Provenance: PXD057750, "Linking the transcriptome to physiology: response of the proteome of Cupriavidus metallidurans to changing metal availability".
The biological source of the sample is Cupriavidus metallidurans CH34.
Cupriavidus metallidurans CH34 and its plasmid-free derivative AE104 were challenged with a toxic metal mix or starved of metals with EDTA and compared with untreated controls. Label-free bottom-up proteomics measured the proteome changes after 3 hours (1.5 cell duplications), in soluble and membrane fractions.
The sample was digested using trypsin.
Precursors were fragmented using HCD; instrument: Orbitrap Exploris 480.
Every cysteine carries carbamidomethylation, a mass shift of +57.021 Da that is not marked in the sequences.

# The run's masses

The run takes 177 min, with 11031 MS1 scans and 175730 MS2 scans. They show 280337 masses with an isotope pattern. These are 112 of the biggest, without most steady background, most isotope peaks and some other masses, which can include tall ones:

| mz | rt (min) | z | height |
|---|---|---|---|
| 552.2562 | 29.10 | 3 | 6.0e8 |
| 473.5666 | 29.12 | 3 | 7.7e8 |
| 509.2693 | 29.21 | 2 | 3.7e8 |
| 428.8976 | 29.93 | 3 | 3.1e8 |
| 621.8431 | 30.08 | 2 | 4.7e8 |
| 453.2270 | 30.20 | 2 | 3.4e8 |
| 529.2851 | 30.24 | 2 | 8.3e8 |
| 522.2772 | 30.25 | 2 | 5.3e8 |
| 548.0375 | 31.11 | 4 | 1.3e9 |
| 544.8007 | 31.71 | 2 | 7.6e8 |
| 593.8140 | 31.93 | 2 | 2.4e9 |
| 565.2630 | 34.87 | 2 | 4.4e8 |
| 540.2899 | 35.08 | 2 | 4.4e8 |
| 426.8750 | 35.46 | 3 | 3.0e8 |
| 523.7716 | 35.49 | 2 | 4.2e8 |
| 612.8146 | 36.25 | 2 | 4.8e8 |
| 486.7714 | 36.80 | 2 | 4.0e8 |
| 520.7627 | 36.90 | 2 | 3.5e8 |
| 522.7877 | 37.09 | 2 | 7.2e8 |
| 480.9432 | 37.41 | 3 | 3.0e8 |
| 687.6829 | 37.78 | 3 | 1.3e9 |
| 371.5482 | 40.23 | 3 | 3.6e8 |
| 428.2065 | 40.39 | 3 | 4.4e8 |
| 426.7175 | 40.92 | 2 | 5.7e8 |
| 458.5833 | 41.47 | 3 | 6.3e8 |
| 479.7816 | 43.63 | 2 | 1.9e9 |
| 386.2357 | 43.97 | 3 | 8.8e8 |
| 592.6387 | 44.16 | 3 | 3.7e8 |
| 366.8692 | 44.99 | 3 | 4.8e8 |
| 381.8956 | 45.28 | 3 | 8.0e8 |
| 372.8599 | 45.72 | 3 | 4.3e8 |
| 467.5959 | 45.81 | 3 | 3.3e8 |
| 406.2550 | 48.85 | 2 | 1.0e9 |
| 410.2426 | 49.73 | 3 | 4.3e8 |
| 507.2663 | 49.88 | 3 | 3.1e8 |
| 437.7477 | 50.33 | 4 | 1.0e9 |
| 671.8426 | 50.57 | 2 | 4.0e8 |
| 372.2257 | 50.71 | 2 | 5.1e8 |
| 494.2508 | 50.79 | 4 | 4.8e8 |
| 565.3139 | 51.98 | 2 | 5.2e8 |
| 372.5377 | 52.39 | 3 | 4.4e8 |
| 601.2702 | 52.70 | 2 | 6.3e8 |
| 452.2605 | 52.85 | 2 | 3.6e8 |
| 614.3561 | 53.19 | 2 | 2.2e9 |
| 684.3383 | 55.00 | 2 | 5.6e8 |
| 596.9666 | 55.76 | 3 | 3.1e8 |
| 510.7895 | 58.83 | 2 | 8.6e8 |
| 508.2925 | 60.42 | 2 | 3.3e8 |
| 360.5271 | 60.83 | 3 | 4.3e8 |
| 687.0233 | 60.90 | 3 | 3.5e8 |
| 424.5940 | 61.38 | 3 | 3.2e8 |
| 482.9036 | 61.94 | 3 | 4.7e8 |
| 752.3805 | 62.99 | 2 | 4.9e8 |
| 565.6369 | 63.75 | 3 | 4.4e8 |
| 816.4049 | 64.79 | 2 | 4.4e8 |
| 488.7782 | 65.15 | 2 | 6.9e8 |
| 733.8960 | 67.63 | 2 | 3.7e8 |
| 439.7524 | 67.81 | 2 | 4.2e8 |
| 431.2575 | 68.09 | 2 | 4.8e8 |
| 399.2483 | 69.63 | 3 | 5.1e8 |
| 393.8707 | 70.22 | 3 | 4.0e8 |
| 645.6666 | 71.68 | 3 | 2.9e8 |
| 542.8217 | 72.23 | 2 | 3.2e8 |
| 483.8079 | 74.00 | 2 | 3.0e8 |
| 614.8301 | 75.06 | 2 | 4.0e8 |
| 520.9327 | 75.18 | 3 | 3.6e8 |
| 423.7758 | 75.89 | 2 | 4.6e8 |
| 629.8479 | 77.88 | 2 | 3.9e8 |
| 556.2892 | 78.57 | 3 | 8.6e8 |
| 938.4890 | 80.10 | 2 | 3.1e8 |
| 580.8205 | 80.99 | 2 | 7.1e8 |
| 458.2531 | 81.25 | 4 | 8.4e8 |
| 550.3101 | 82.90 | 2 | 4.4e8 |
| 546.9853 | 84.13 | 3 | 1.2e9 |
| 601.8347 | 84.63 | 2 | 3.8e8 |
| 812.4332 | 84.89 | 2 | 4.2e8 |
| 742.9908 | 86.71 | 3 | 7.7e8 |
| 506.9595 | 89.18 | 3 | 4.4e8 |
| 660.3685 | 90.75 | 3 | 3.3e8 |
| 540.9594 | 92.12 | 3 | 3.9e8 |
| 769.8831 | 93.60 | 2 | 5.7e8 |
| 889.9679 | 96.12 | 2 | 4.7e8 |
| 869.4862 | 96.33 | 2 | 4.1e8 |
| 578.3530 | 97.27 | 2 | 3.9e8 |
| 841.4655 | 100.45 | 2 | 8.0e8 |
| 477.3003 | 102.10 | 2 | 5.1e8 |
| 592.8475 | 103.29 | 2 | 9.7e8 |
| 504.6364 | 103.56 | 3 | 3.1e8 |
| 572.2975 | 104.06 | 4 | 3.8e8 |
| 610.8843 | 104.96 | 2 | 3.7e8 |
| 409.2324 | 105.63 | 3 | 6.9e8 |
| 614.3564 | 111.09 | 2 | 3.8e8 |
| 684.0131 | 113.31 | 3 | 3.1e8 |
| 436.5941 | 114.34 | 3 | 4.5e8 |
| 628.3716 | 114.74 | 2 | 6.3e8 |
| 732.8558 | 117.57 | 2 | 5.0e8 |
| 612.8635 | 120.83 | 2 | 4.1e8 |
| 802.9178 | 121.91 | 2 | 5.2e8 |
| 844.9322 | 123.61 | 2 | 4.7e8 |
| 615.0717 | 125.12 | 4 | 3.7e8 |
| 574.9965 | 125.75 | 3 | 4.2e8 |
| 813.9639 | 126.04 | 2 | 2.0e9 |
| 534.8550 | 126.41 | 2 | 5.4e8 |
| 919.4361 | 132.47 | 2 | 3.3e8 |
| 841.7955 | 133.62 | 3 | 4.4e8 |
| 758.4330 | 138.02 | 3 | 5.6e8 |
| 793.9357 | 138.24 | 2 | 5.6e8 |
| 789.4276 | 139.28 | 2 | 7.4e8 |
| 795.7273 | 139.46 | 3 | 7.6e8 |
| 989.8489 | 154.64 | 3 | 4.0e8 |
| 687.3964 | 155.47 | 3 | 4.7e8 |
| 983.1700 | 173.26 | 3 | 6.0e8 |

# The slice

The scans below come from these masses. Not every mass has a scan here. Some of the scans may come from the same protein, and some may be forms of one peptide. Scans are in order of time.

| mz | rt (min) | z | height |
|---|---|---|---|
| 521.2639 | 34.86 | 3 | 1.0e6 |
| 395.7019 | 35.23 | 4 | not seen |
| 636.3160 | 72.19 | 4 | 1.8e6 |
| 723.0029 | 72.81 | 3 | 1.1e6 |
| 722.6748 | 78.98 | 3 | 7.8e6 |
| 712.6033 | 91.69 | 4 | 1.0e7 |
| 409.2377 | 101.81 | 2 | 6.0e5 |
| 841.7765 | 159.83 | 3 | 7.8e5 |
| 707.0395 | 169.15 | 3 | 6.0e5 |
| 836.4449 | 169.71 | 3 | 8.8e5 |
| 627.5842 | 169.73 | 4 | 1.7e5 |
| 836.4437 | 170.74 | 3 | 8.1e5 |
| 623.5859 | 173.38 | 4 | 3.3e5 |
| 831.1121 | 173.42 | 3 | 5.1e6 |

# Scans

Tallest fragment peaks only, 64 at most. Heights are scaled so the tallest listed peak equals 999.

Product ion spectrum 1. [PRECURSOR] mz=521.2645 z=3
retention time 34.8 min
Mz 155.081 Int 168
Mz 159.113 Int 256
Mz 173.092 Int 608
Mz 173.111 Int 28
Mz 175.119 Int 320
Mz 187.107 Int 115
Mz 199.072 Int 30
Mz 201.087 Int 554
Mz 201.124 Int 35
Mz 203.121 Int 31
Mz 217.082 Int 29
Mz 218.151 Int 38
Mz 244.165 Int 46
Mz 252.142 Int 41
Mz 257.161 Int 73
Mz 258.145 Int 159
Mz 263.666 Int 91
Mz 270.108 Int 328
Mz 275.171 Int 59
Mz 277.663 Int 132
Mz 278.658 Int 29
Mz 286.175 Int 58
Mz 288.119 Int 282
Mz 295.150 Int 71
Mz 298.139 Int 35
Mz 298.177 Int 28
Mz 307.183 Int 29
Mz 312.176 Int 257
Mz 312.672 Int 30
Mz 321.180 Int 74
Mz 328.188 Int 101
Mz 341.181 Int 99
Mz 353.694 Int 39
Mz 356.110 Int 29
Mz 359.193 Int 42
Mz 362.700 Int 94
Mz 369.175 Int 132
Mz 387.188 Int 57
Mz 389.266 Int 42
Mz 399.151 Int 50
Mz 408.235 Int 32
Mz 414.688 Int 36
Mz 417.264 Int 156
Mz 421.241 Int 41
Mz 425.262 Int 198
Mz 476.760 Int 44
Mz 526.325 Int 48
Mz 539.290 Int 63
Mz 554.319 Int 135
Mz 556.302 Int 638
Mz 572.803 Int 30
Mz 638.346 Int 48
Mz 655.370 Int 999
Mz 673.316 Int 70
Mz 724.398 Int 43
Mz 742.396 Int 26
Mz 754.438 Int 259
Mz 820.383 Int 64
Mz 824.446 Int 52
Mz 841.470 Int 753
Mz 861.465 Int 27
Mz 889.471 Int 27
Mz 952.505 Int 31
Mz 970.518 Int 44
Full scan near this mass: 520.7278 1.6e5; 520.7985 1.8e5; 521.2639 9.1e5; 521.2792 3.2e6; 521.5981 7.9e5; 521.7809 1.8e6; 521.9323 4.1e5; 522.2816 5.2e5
Peaks accounted for: 312.176: b5-H2O++; 258.145: y2-NH3; 417.264: b3; 554.319: b4; 277.663: b4++; 362.700: b6-H2O++; 321.180: b5++; 257.161: y2-H2O; 673.316: y6; 820.383: y7; 275.171: y2; 526.325: a4; 724.398: b6-H2O; 389.266: a3; 889.471: b7; 742.396: b6
Candidates, best first:
1) RLFHSTFAT[-18.0106]EDQK 40%
2) RLFHSTFATED[-18.0106]QK 30%
3) RLFHSTFATE[-18.0106]DQK 15%
The fragments leave the site open.
Source protein: enoyl-CoA hydratase (paaF, Q1LIJ2)

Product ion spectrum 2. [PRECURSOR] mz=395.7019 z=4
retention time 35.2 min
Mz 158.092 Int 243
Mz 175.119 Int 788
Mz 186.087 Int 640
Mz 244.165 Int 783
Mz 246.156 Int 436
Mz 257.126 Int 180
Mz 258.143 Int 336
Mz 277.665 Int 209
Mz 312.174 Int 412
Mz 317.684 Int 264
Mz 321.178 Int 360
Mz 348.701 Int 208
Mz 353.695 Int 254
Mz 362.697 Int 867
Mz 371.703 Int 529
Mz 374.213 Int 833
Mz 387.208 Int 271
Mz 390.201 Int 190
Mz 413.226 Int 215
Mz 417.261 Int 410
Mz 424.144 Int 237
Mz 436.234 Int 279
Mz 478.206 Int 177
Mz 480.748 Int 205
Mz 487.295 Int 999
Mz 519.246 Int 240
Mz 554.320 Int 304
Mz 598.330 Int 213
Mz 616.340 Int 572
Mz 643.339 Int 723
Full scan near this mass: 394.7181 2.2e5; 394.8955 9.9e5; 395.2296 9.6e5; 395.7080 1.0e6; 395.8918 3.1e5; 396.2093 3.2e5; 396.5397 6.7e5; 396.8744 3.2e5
Peaks accounted for: 362.697: b6-H2O++; 371.703: b6++; 312.174: b5-H2O++; 417.261: b3; 321.178: b5++; 258.143: y2-NH3; 554.320: b4; 436.234: b7-H2O++; 519.246: y4; 277.665: b4++; 480.748: b8++; 390.201: y3
Candidates, best first:
1) RLFHSTFATEDQK 99%
Source protein: enoyl-CoA hydratase (paaF, Q1LIJ2)
Further peaks fit a co-eluting peptide: GQASDIEIQAR, 3+, precursor 396.54. Ions: 175.119: y1; 186.087: b2; 246.156: y2; 257.126: b3; 374.213: y3; 487.295: y4; 616.340: y5

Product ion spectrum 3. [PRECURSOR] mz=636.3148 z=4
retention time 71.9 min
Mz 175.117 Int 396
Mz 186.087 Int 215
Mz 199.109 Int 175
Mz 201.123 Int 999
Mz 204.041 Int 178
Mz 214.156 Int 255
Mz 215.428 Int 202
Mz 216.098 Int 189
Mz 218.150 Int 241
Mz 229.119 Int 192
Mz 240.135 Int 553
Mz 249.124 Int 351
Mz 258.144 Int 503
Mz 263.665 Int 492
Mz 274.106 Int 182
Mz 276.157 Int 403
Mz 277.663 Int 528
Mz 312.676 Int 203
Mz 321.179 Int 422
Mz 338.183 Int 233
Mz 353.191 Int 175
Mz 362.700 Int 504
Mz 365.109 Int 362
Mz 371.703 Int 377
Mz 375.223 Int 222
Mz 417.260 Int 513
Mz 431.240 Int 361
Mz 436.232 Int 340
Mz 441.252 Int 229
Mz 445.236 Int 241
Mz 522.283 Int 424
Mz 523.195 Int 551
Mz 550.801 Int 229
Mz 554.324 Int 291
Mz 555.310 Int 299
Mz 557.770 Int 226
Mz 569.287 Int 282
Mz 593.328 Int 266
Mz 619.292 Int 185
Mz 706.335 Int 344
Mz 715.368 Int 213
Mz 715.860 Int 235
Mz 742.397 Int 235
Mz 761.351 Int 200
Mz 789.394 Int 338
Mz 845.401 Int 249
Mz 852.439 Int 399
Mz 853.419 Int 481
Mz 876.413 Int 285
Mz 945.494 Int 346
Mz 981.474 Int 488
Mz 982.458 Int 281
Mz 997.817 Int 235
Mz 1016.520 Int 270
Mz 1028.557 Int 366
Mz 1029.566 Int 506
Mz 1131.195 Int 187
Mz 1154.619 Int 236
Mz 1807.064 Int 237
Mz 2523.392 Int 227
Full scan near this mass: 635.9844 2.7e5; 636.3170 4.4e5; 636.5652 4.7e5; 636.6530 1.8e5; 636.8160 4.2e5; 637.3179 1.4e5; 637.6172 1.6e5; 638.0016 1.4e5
Compared with scan 2, this peptide measures about 962.45 Da heavier. Recurring here: that scan's b3, b4, b4++, b5++ and b6++.
Peaks accounted for: 277.663: b4++; 417.260: b3; 362.700: b6-H2O++; 258.144: y2-H2O; 981.474: y9; 321.179: b5++; 276.157: y2; 371.703: b6++; 436.232: b7-H2O++; 554.324: b4; 593.328: y5; 445.236: b7++; 742.397: b6; 375.223: y3
Candidates, best first:
1) RLFHSTFATEDQKEGMAAFVEK 99%
Source protein: enoyl-CoA hydratase (paaF, Q1LIJ2)

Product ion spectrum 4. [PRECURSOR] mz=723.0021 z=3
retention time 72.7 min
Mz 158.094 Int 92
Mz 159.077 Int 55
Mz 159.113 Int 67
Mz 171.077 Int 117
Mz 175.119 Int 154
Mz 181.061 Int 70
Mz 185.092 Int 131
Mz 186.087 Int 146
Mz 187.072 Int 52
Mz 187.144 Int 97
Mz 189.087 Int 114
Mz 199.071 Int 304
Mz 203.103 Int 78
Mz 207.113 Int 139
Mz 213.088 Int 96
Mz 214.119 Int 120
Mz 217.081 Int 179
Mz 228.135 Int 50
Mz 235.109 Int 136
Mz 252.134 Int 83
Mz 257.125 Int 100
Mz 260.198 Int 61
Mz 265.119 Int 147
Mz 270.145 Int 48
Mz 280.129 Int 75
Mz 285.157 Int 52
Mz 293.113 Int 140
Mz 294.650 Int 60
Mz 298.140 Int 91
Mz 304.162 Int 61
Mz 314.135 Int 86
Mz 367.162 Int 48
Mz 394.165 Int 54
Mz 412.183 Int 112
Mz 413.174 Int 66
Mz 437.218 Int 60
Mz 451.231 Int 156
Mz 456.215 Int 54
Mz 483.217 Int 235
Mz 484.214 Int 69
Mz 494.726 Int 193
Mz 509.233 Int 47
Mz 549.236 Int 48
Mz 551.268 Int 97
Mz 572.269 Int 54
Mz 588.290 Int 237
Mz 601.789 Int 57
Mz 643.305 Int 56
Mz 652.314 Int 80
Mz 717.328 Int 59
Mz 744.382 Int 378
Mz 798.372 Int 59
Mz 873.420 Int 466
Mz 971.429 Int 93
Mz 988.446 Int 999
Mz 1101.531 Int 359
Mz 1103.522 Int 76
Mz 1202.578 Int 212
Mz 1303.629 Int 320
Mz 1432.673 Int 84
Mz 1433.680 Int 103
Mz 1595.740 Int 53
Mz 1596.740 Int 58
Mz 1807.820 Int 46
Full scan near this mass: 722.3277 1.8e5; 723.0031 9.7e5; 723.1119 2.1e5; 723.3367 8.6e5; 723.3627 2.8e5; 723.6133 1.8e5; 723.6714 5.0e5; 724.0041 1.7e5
Peaks accounted for: 988.446: y8; 873.420: y7; 744.382: y6; 1101.531: y9; 1303.629: y11; 199.071: b2-H2O; 588.290: y4; 483.217: b5-H2O; 1202.578: y10; 494.726: y8++; 217.081: b2; 451.231: y3; 175.119: y1; 265.119: int(YE-CO); 186.087: int(NA); 293.113: int(YE); 207.113: int(AY-CO); 235.109: int(AY); 185.092: int(TT-H2O); 214.119: int(VN); 189.087: a2; 412.183: b4-H2O; 1433.680: y12 13C; 257.125: int(NAA); 551.268: y9++; 971.429: y8-NH3; 158.094: y1-NH3; 298.140: b3-H2O; 1432.673: y12; 652.314: y11++; 203.103: int(TT); 413.174: b4-NH3; 304.162: y2; 294.650: y4++; 437.218: y7++; 717.328: precursor-NH3+++; 798.372: y13++; 1596.740: y13 13C; 601.789: y10++; 643.305: y11-H2O++; 159.077: int(EG-CO); 572.269: b6; 1595.740: y13; 187.072: int(EG); 285.157: int(VNA)
Candidates, best first:
1) ESVNAAYETTLN[+0.9840]EGVHFER 99%
Source protein: enoyl-CoA hydratase (paaF, Q1LIJ2)

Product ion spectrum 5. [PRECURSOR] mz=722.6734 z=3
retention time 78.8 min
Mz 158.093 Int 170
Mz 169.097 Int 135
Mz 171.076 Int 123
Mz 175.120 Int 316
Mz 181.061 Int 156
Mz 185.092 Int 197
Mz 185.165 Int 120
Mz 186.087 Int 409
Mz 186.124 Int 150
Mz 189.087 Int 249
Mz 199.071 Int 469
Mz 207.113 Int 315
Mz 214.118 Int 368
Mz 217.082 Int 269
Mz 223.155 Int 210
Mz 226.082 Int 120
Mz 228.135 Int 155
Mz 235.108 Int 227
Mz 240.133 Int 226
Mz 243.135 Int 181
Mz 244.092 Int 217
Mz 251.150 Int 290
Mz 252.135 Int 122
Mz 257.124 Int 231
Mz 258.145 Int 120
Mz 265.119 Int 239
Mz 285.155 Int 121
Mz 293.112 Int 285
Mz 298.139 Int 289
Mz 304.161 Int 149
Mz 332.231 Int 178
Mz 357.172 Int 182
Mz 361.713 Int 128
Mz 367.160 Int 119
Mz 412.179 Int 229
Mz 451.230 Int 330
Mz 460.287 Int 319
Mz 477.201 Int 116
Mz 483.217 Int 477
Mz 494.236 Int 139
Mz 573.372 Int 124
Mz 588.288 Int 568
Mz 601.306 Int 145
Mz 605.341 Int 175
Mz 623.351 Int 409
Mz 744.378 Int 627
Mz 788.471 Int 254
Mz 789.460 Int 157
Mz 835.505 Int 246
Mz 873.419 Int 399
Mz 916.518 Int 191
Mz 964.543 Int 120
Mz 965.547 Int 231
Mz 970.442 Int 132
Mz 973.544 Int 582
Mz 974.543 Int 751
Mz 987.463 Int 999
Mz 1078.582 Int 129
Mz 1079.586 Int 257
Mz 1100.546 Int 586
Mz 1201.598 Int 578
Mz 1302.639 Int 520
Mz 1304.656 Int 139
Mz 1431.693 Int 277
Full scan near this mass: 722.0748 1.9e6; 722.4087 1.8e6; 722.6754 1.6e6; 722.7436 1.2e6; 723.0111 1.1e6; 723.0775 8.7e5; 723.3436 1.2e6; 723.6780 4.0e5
Compared with scan 4, this peptide measures about 0.99 Da lighter. The peaks in common include that scan's b2, y1, y2, y3, y4, y6 and y7. Shifted by that mass, divided by the ion's charge: that scan's y8 to 987.463, y8++ to 494.236, y9 to 1100.546, y10 to 1201.598, y10++ to 601.306.
Peaks accounted for: 987.463: y8; 744.378: y6; 1100.546: y9; 1201.598: y10; 588.288: y4; 1302.639: y11; 483.217: b5-H2O; 199.071: b2-H2O; 186.087: int(NA); 873.419: y7; 214.118: int(VN); 451.230: y3; 175.120: y1; 207.113: int(AY-CO); 298.139: b3-H2O; 293.112: int(YE); 1431.693: y12; 217.082: b2; 189.087: a2; 265.119: int(YE-CO); 257.124: int(NAA); 412.179: b4-H2O; 235.108: int(AY); 244.092: int(NE); 158.093: y1-NH3; 228.135: int(LN); 186.124: int(VN-CO); 304.161: y2; 601.306: y10++; 494.236: y8++; 970.442: y8-NH3; 285.155: int(VNA); 226.082: int(NE-H2O)
Candidates, best first:
1) ESVNAAYETTLNEGVHFER 99%
Source protein: enoyl-CoA hydratase (paaF, Q1LIJ2)

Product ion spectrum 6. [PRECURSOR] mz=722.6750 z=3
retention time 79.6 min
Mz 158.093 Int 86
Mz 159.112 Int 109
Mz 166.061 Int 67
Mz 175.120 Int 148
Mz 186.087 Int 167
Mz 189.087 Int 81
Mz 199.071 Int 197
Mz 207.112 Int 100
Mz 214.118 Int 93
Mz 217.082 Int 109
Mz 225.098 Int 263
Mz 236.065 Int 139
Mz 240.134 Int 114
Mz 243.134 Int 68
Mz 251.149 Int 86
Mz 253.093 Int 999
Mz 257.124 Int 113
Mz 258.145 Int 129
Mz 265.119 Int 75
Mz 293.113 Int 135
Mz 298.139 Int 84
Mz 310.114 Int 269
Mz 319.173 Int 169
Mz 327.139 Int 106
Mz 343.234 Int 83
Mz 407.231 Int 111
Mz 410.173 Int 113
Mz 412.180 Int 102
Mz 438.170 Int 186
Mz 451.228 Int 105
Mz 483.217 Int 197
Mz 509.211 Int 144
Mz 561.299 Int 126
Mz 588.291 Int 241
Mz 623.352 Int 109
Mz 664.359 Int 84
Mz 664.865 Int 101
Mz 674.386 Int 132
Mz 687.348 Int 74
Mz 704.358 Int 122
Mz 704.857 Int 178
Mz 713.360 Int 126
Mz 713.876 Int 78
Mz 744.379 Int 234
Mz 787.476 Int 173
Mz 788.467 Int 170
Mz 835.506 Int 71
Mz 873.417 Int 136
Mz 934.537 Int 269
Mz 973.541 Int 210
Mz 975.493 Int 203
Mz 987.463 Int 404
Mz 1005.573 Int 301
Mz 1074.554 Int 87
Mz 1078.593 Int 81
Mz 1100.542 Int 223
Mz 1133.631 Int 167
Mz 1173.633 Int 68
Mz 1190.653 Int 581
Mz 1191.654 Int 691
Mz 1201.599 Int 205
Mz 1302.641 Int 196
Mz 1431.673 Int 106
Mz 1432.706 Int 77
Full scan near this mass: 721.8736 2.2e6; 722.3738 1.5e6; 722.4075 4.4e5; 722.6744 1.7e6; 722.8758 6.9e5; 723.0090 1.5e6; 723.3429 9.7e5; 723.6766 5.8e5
The same precursor as scan 5. Recurring here: scan 5's y4, y6, y7, y8, y9, y10, y11 and y12.
Peaks accounted for: 987.463: y8; 588.291: y4; 744.379: y6; 1100.542: y9; 1201.599: y10; 199.071: b2-H2O; 483.217: b5-H2O; 1302.641: y11; 175.120: y1; 873.417: y7; 257.124: int(NAA); 217.082: b2; 1431.673: y12; 451.228: y3; 412.180: b4-H2O; 158.093: y1-NH3; 298.139: b3-H2O; 189.087: a2; 687.348: y5
Candidates, best first:
1) ESVNAAYETTLNEGVHFER 99%
Source protein: enoyl-CoA hydratase (paaF, Q1LIJ2)

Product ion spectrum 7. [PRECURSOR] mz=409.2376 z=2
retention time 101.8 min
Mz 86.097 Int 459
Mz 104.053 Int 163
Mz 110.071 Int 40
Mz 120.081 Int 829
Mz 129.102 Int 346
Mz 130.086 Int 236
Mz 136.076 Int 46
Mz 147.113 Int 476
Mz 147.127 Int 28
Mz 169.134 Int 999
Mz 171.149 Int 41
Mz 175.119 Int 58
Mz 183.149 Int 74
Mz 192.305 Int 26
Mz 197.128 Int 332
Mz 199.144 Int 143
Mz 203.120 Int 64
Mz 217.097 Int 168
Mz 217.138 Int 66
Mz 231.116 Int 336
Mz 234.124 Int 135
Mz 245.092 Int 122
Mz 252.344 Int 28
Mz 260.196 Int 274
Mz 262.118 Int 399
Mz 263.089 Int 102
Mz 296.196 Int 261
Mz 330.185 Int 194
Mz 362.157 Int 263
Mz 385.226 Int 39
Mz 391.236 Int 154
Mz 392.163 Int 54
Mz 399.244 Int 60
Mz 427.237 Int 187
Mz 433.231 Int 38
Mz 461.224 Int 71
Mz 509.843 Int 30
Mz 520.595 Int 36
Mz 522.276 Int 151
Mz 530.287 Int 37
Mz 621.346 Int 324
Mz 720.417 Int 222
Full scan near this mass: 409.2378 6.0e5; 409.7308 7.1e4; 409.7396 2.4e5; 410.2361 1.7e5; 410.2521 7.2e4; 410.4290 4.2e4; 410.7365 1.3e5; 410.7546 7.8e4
Peaks accounted for: 169.134: a2; 147.113: y1; 86.097: imm. L/I; 129.102: y1-H2O; 231.116: int(VM); 197.128: b2; 621.346: y5; 260.196: y2; 362.157: int(VMM); 296.196: b3; 130.086: y1-NH3; 720.417: y6; 330.185: int(VVM); 427.237: b4; 104.053: imm. M; 391.236: y3; 522.276: y4; 199.144: int(VV); 263.089: int(MM); 461.224: int(VVMM); 203.120: int(VM-CO); 399.244: a4; 171.149: int(VV-CO)
Candidates, best first:
1) PVVMMIK 99%
Source protein: enoyl-CoA hydratase (paaF, Q1LIJ2)

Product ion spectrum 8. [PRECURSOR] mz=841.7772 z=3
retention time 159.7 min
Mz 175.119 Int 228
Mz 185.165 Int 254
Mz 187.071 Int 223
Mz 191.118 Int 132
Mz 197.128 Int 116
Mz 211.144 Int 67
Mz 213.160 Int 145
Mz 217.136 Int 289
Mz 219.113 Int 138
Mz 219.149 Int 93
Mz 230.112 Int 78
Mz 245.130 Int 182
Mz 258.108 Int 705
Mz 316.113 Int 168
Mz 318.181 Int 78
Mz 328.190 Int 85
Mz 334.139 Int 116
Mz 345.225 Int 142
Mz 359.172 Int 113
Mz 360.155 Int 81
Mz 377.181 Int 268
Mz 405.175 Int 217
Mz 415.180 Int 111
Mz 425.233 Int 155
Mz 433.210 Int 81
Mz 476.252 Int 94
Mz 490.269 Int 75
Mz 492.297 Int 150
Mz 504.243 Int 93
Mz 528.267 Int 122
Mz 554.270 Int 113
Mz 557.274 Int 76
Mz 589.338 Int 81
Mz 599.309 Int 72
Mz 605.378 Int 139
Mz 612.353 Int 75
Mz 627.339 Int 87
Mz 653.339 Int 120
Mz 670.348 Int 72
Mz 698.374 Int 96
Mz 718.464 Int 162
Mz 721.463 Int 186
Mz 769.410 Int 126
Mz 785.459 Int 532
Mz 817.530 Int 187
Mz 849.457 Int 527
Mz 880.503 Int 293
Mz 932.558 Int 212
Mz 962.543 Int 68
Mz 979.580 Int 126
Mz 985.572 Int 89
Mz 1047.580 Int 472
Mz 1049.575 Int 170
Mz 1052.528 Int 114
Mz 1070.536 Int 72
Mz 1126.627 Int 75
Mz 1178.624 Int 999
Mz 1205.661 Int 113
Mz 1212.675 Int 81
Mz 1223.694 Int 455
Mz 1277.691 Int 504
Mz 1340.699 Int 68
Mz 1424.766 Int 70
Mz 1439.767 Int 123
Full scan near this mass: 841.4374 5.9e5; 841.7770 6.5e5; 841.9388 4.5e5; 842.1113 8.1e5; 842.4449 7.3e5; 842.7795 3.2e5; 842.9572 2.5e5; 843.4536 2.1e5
Peaks accounted for: 785.459: y7-CH4SO; 849.457: y7; 185.165: a2; 1049.575: y9; 316.113: int(DEA); 425.233: y7++; 213.160: b2; 769.410: b8; 528.267: b5; 653.339: y5; 1052.528: b11-H2O; 554.270: y4; 1205.661: y11-CH4SO; 415.180: int(VDEA); 698.374: b7; 985.572: y9-CH4SO; 627.339: b6; 328.190: b3; 589.338: y5-CH4SO; 490.269: y4-CH4SO; 1070.536: b11; 962.543: y8; 1340.699: y12
Candidates, best first:
1) LVDEAVAAAETIAGYSLPVVM[+15.9949]M[+15.9949]IK 99%
Source protein: enoyl-CoA hydratase (paaF, Q1LIJ2)

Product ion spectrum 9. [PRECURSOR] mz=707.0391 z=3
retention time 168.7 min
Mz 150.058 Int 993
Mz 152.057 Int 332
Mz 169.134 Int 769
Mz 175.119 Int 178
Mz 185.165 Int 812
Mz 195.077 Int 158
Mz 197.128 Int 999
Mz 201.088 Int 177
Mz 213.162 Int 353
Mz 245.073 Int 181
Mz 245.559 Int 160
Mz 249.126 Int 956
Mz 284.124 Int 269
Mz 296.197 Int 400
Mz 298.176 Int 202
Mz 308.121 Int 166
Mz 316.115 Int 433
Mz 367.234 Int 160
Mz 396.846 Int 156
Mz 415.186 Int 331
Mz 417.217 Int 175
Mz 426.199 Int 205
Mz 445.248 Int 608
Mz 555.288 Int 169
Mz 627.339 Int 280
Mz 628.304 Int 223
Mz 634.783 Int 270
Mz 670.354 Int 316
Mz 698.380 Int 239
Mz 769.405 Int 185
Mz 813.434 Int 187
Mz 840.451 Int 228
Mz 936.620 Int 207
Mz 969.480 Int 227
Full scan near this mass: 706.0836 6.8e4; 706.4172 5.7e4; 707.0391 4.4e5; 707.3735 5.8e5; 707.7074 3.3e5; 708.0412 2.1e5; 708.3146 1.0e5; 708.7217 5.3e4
Relative to scan 8, this peptide measures about 404.21 Da lighter. Shared peaks include scan 8's b2, b6, b7 and b8. Shifted by that mass: scan 8's y4 to 150.058 (y1 here), y5 to 249.126 (y2 here), y7 to 445.248 (y4 here).
Peaks accounted for: 197.128: int(PV); 150.058: y1; 249.126: y2; 185.165: a2; 169.134: int(PV-CO); 445.248: y4; 316.115: int(DEA); 296.197: int(PVV); 213.162: b2; 415.186: int(VDEA); 627.339: b6; 698.380: b7; 840.451: b9; 969.480: b10; 298.176: int(SLP); 769.405: b8; 201.088: int(EA)
Candidates, best first:
1) LVDEAVAAAETIAGYSLPVVM 90%
Source protein: enoyl-CoA hydratase (paaF, Q1LIJ2)

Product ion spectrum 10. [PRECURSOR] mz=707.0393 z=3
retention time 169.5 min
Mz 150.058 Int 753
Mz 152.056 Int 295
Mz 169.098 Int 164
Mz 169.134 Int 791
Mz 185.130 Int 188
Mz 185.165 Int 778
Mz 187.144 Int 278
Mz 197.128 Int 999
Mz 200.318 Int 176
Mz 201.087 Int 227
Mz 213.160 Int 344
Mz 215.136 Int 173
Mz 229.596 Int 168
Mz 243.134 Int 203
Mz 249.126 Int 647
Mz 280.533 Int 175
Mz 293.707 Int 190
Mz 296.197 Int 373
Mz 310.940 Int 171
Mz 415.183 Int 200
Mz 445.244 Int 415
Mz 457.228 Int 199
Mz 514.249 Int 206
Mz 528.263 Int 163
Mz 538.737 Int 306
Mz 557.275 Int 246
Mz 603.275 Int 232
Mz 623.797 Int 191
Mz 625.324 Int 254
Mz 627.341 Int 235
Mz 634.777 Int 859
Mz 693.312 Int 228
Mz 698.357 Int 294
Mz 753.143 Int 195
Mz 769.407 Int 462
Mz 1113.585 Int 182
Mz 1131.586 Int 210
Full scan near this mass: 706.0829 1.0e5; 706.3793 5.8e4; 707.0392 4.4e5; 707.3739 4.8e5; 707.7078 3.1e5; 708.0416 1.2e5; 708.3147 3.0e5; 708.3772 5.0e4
Same precursor as scan 9. Recurring here: that scan's b2, b6, b8, y1, y2 and y4.
Peaks accounted for: 185.165: a2; 150.058: y1; 249.126: y2; 769.407: b8; 445.244: y4; 296.197: int(PVV); 213.160: b2; 627.341: b6; 415.183: int(VDEA); 457.228: b4; 528.263: b5
Candidates, best first:
1) LVDEAVAAAETIAGYSLPVVM 90%
Source protein: enoyl-CoA hydratase (paaF, Q1LIJ2)

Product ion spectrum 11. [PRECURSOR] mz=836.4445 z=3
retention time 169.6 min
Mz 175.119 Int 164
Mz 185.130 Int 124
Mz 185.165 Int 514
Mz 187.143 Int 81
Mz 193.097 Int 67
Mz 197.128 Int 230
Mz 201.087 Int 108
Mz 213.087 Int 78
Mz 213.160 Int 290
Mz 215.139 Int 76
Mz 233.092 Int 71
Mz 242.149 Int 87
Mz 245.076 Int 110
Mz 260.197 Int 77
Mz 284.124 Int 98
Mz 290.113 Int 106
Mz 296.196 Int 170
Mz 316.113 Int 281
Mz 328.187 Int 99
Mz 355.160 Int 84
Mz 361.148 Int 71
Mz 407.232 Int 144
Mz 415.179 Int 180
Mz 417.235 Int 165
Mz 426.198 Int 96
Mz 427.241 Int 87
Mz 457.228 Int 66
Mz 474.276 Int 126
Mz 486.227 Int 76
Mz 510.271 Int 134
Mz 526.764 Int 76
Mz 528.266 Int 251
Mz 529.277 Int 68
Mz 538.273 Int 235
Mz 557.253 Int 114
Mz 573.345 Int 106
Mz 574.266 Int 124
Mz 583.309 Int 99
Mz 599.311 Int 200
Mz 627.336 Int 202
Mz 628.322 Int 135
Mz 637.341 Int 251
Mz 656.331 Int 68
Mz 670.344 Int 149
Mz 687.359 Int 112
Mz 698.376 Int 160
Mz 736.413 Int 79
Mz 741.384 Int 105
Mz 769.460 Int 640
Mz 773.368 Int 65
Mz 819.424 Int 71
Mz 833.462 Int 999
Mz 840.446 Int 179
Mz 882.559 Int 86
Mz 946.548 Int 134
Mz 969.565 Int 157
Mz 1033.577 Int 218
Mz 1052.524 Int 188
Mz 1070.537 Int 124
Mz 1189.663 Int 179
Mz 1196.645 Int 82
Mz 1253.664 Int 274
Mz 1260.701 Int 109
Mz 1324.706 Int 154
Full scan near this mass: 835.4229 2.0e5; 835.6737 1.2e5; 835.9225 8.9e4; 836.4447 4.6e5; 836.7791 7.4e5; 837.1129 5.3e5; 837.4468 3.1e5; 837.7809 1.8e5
Against scan 8, the neutral mass is about 16.00 Da lighter. Shared peaks include scan 8's b2, b3, b5, b6, b7 and b11. Moved by the same mass, divided by the ion's charge: scan 8's y4 to 538.273, y5 to 637.341, y7 to 833.462, y7++ to 417.235, y8 to 946.548.
Peaks accounted for: 833.462: y7; 769.460: y7-CH4SO; 185.165: a2; 213.160: b2; 316.113: int(DEA); 1253.664: y11; 637.341: y5; 528.266: b5; 538.273: y4; 197.128: int(PV); 1033.577: y9; 627.336: b6; 1052.524: b11-H2O; 415.179: int(VDEA); 1189.663: y11-CH4SO; 840.446: b9; 296.196: int(PVV); 417.235: y7++; 698.376: b7; 1324.706: y12; 407.232: y3; 946.548: y8; 474.276: y4-CH4SO; 1070.537: b11; 185.130: int(IA); 687.359: int(PVVMM[+15.9949]I); 245.076: int(DE); 1260.701: y12-CH4SO; 201.087: int(EA); 573.345: y5-CH4SO; 328.187: b3; 242.149: int(AVA); 1196.645: y10; 187.143: int(TI-CO); 736.413: y6; 260.197: y2; 215.139: int(TI); 457.228: b4
Candidates, best first:
1) LVDEAVAAAETIAGYSLPVVMM[+15.9949]IK 95%
Source protein: enoyl-CoA hydratase (paaF, Q1LIJ2)

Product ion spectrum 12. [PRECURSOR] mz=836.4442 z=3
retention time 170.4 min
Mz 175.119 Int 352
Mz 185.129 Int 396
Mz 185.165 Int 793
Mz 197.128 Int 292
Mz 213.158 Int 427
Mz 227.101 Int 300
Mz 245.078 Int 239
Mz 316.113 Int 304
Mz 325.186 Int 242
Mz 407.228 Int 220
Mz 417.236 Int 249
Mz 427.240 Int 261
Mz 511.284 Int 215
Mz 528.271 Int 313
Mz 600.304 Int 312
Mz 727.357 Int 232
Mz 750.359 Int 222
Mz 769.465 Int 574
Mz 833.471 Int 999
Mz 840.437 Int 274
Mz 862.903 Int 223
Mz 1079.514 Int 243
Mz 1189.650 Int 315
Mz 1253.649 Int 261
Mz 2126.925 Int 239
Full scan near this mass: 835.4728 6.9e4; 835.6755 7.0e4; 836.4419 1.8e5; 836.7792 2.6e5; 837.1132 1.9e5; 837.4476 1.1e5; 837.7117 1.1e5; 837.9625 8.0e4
The same precursor as scan 11. Shared peaks include scan 11's b2, b5, b9, y3, y7, y7++ and y11.
Peaks accounted for: 833.471: y7; 185.165: a2; 213.158: b2; 185.129: int(IA); 1189.650: y11-CH4SO; 528.271: b5; 316.113: int(DEA); 197.128: int(PV); 840.437: b9; 1253.649: y11; 417.236: y7++; 407.228: y3
Candidates, best first:
1) LVDEAVAAAETIAGYSLPVVMM[+15.9949]IK 85%
2) LVDEAVAAAETIAGYSLPVVM[+15.9949]MIK 5%
The fragments leave the site open.
Source protein: enoyl-CoA hydratase (paaF, Q1LIJ2)

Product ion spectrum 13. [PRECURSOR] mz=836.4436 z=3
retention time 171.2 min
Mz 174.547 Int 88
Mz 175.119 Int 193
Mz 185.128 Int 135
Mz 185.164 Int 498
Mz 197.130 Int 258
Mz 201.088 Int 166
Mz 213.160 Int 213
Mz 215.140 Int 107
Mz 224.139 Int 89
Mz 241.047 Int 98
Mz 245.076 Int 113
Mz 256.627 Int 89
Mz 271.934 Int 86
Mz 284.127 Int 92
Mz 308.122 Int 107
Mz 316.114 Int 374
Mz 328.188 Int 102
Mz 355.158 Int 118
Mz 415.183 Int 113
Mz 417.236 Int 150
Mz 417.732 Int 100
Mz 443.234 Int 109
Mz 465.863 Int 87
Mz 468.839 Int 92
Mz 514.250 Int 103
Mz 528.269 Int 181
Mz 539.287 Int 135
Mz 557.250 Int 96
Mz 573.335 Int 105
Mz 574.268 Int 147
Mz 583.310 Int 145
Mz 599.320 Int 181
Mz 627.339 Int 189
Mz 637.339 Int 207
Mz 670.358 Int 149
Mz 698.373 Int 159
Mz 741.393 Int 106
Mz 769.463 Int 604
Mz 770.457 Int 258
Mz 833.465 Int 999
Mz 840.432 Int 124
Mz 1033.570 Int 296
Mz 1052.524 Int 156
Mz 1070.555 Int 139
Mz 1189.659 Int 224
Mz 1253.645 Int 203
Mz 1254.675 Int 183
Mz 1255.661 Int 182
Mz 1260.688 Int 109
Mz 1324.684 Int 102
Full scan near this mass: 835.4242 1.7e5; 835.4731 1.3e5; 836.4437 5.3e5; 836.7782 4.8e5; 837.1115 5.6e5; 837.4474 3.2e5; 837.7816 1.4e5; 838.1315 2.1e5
The same precursor as scan 12. The peaks in common include that scan's b2, b5, b9, y7, y7++ and y11.
Peaks accounted for: 833.465: y7; 769.463: y7-CH4SO; 185.164: a2; 316.114: int(DEA); 1033.570: y9; 197.130: int(PV); 213.160: b2; 637.339: y5; 1253.645: y11; 627.339: b6; 1254.675: b13; 528.269: b5; 201.088: int(EA); 698.373: b7; 1052.524: b11-H2O; 417.236: y7++; 1070.555: b11; 185.128: int(IA); 840.432: b9; 415.183: int(VDEA); 245.076: int(DE); 215.140: int(TI); 328.188: b3; 1324.684: y12
Candidates, best first:
1) LVDEAVAAAETIAGYSLPVVMM[+15.9949]IK 55%
2) LVDEAVAAAETIAGYSLPVVM[+15.9949]MIK 45%
The fragments leave the site open.
Source protein: enoyl-CoA hydratase (paaF, Q1LIJ2)

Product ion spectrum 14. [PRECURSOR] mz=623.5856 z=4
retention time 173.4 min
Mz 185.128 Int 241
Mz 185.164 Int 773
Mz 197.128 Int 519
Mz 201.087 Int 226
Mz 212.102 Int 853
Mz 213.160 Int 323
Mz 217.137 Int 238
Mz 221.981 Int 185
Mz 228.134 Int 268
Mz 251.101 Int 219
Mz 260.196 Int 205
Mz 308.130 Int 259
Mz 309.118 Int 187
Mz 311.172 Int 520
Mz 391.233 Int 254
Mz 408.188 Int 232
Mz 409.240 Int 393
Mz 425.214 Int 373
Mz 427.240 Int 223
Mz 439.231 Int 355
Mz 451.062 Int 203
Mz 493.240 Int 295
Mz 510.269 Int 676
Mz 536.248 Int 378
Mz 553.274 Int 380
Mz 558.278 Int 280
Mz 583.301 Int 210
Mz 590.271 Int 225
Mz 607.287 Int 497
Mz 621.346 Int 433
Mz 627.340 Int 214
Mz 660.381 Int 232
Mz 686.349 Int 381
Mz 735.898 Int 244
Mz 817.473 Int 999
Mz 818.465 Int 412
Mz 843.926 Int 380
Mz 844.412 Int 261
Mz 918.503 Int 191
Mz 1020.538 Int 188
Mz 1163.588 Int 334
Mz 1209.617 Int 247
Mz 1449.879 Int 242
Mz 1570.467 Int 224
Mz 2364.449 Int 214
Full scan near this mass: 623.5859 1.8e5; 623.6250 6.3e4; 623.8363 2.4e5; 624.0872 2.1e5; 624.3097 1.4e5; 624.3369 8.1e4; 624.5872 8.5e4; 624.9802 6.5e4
Compared with scan 12, this peptide measures about 16.00 Da lighter. Recurring here: scan 12's b2. Moved by the same mass, divided by the ion's charge: scan 12's y3 to 391.233, y7 to 817.473, y7++ to 409.240.
Peaks accounted for: 817.473: y7; 185.164: a2; 311.172: y5++; 621.346: y5; 409.240: y7++; 213.160: b2; 558.278: int(PVVMM); 391.233: y3; 427.240: int(PVVM); 627.340: b6; 260.196: y2
Candidates, best first:
1) LVDEAVAAAETIAGYSLPVVMMIK 90%
Source protein: enoyl-CoA hydratase (paaF, Q1LIJ2)

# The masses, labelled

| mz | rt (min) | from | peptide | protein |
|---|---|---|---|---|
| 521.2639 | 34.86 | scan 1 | RLFHSTFAT[-18.0106]EDQK (site uncertain) | paaF |
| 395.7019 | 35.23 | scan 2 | RLFHSTFATEDQK | paaF |
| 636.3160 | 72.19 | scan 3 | RLFHSTFATEDQKEGMAAFVEK | paaF |
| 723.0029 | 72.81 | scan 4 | ESVNAAYETTLN[+0.9840]EGVHFER | paaF |
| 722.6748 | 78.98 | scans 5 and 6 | ESVNAAYETTLNEGVHFER | paaF |
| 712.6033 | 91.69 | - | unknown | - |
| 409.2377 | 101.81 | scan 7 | PVVMMIK | paaF |
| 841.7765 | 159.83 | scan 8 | LVDEAVAAAETIAGYSLPVVM[+15.9949]M[+15.9949]IK | paaF |
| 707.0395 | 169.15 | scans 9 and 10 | LVDEAVAAAETIAGYSLPVVM | paaF |
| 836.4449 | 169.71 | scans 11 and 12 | LVDEAVAAAETIAGYSLPVVMM[+15.9949]IK | paaF |
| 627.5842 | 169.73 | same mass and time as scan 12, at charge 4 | LVDEAVAAAETIAGYSLPVVMM[+15.9949]IK (site uncertain) | paaF |
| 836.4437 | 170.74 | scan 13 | LVDEAVAAAETIAGYSLPVVMM[+15.9949]IK (site uncertain) | paaF |
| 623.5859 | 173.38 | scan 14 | LVDEAVAAAETIAGYSLPVVMMIK | paaF |
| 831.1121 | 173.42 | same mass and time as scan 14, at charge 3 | LVDEAVAAAETIAGYSLPVVMMIK | paaF |

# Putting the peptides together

- Scans 1, 2, 3, 4, 5, 6, 7, 8, 9, 10, 11, 12, 13 and 14: 6 peptides of enoyl-CoA hydratase (paaF, Q1LIJ2). These scans cover residues 186-250 of its 258 residues.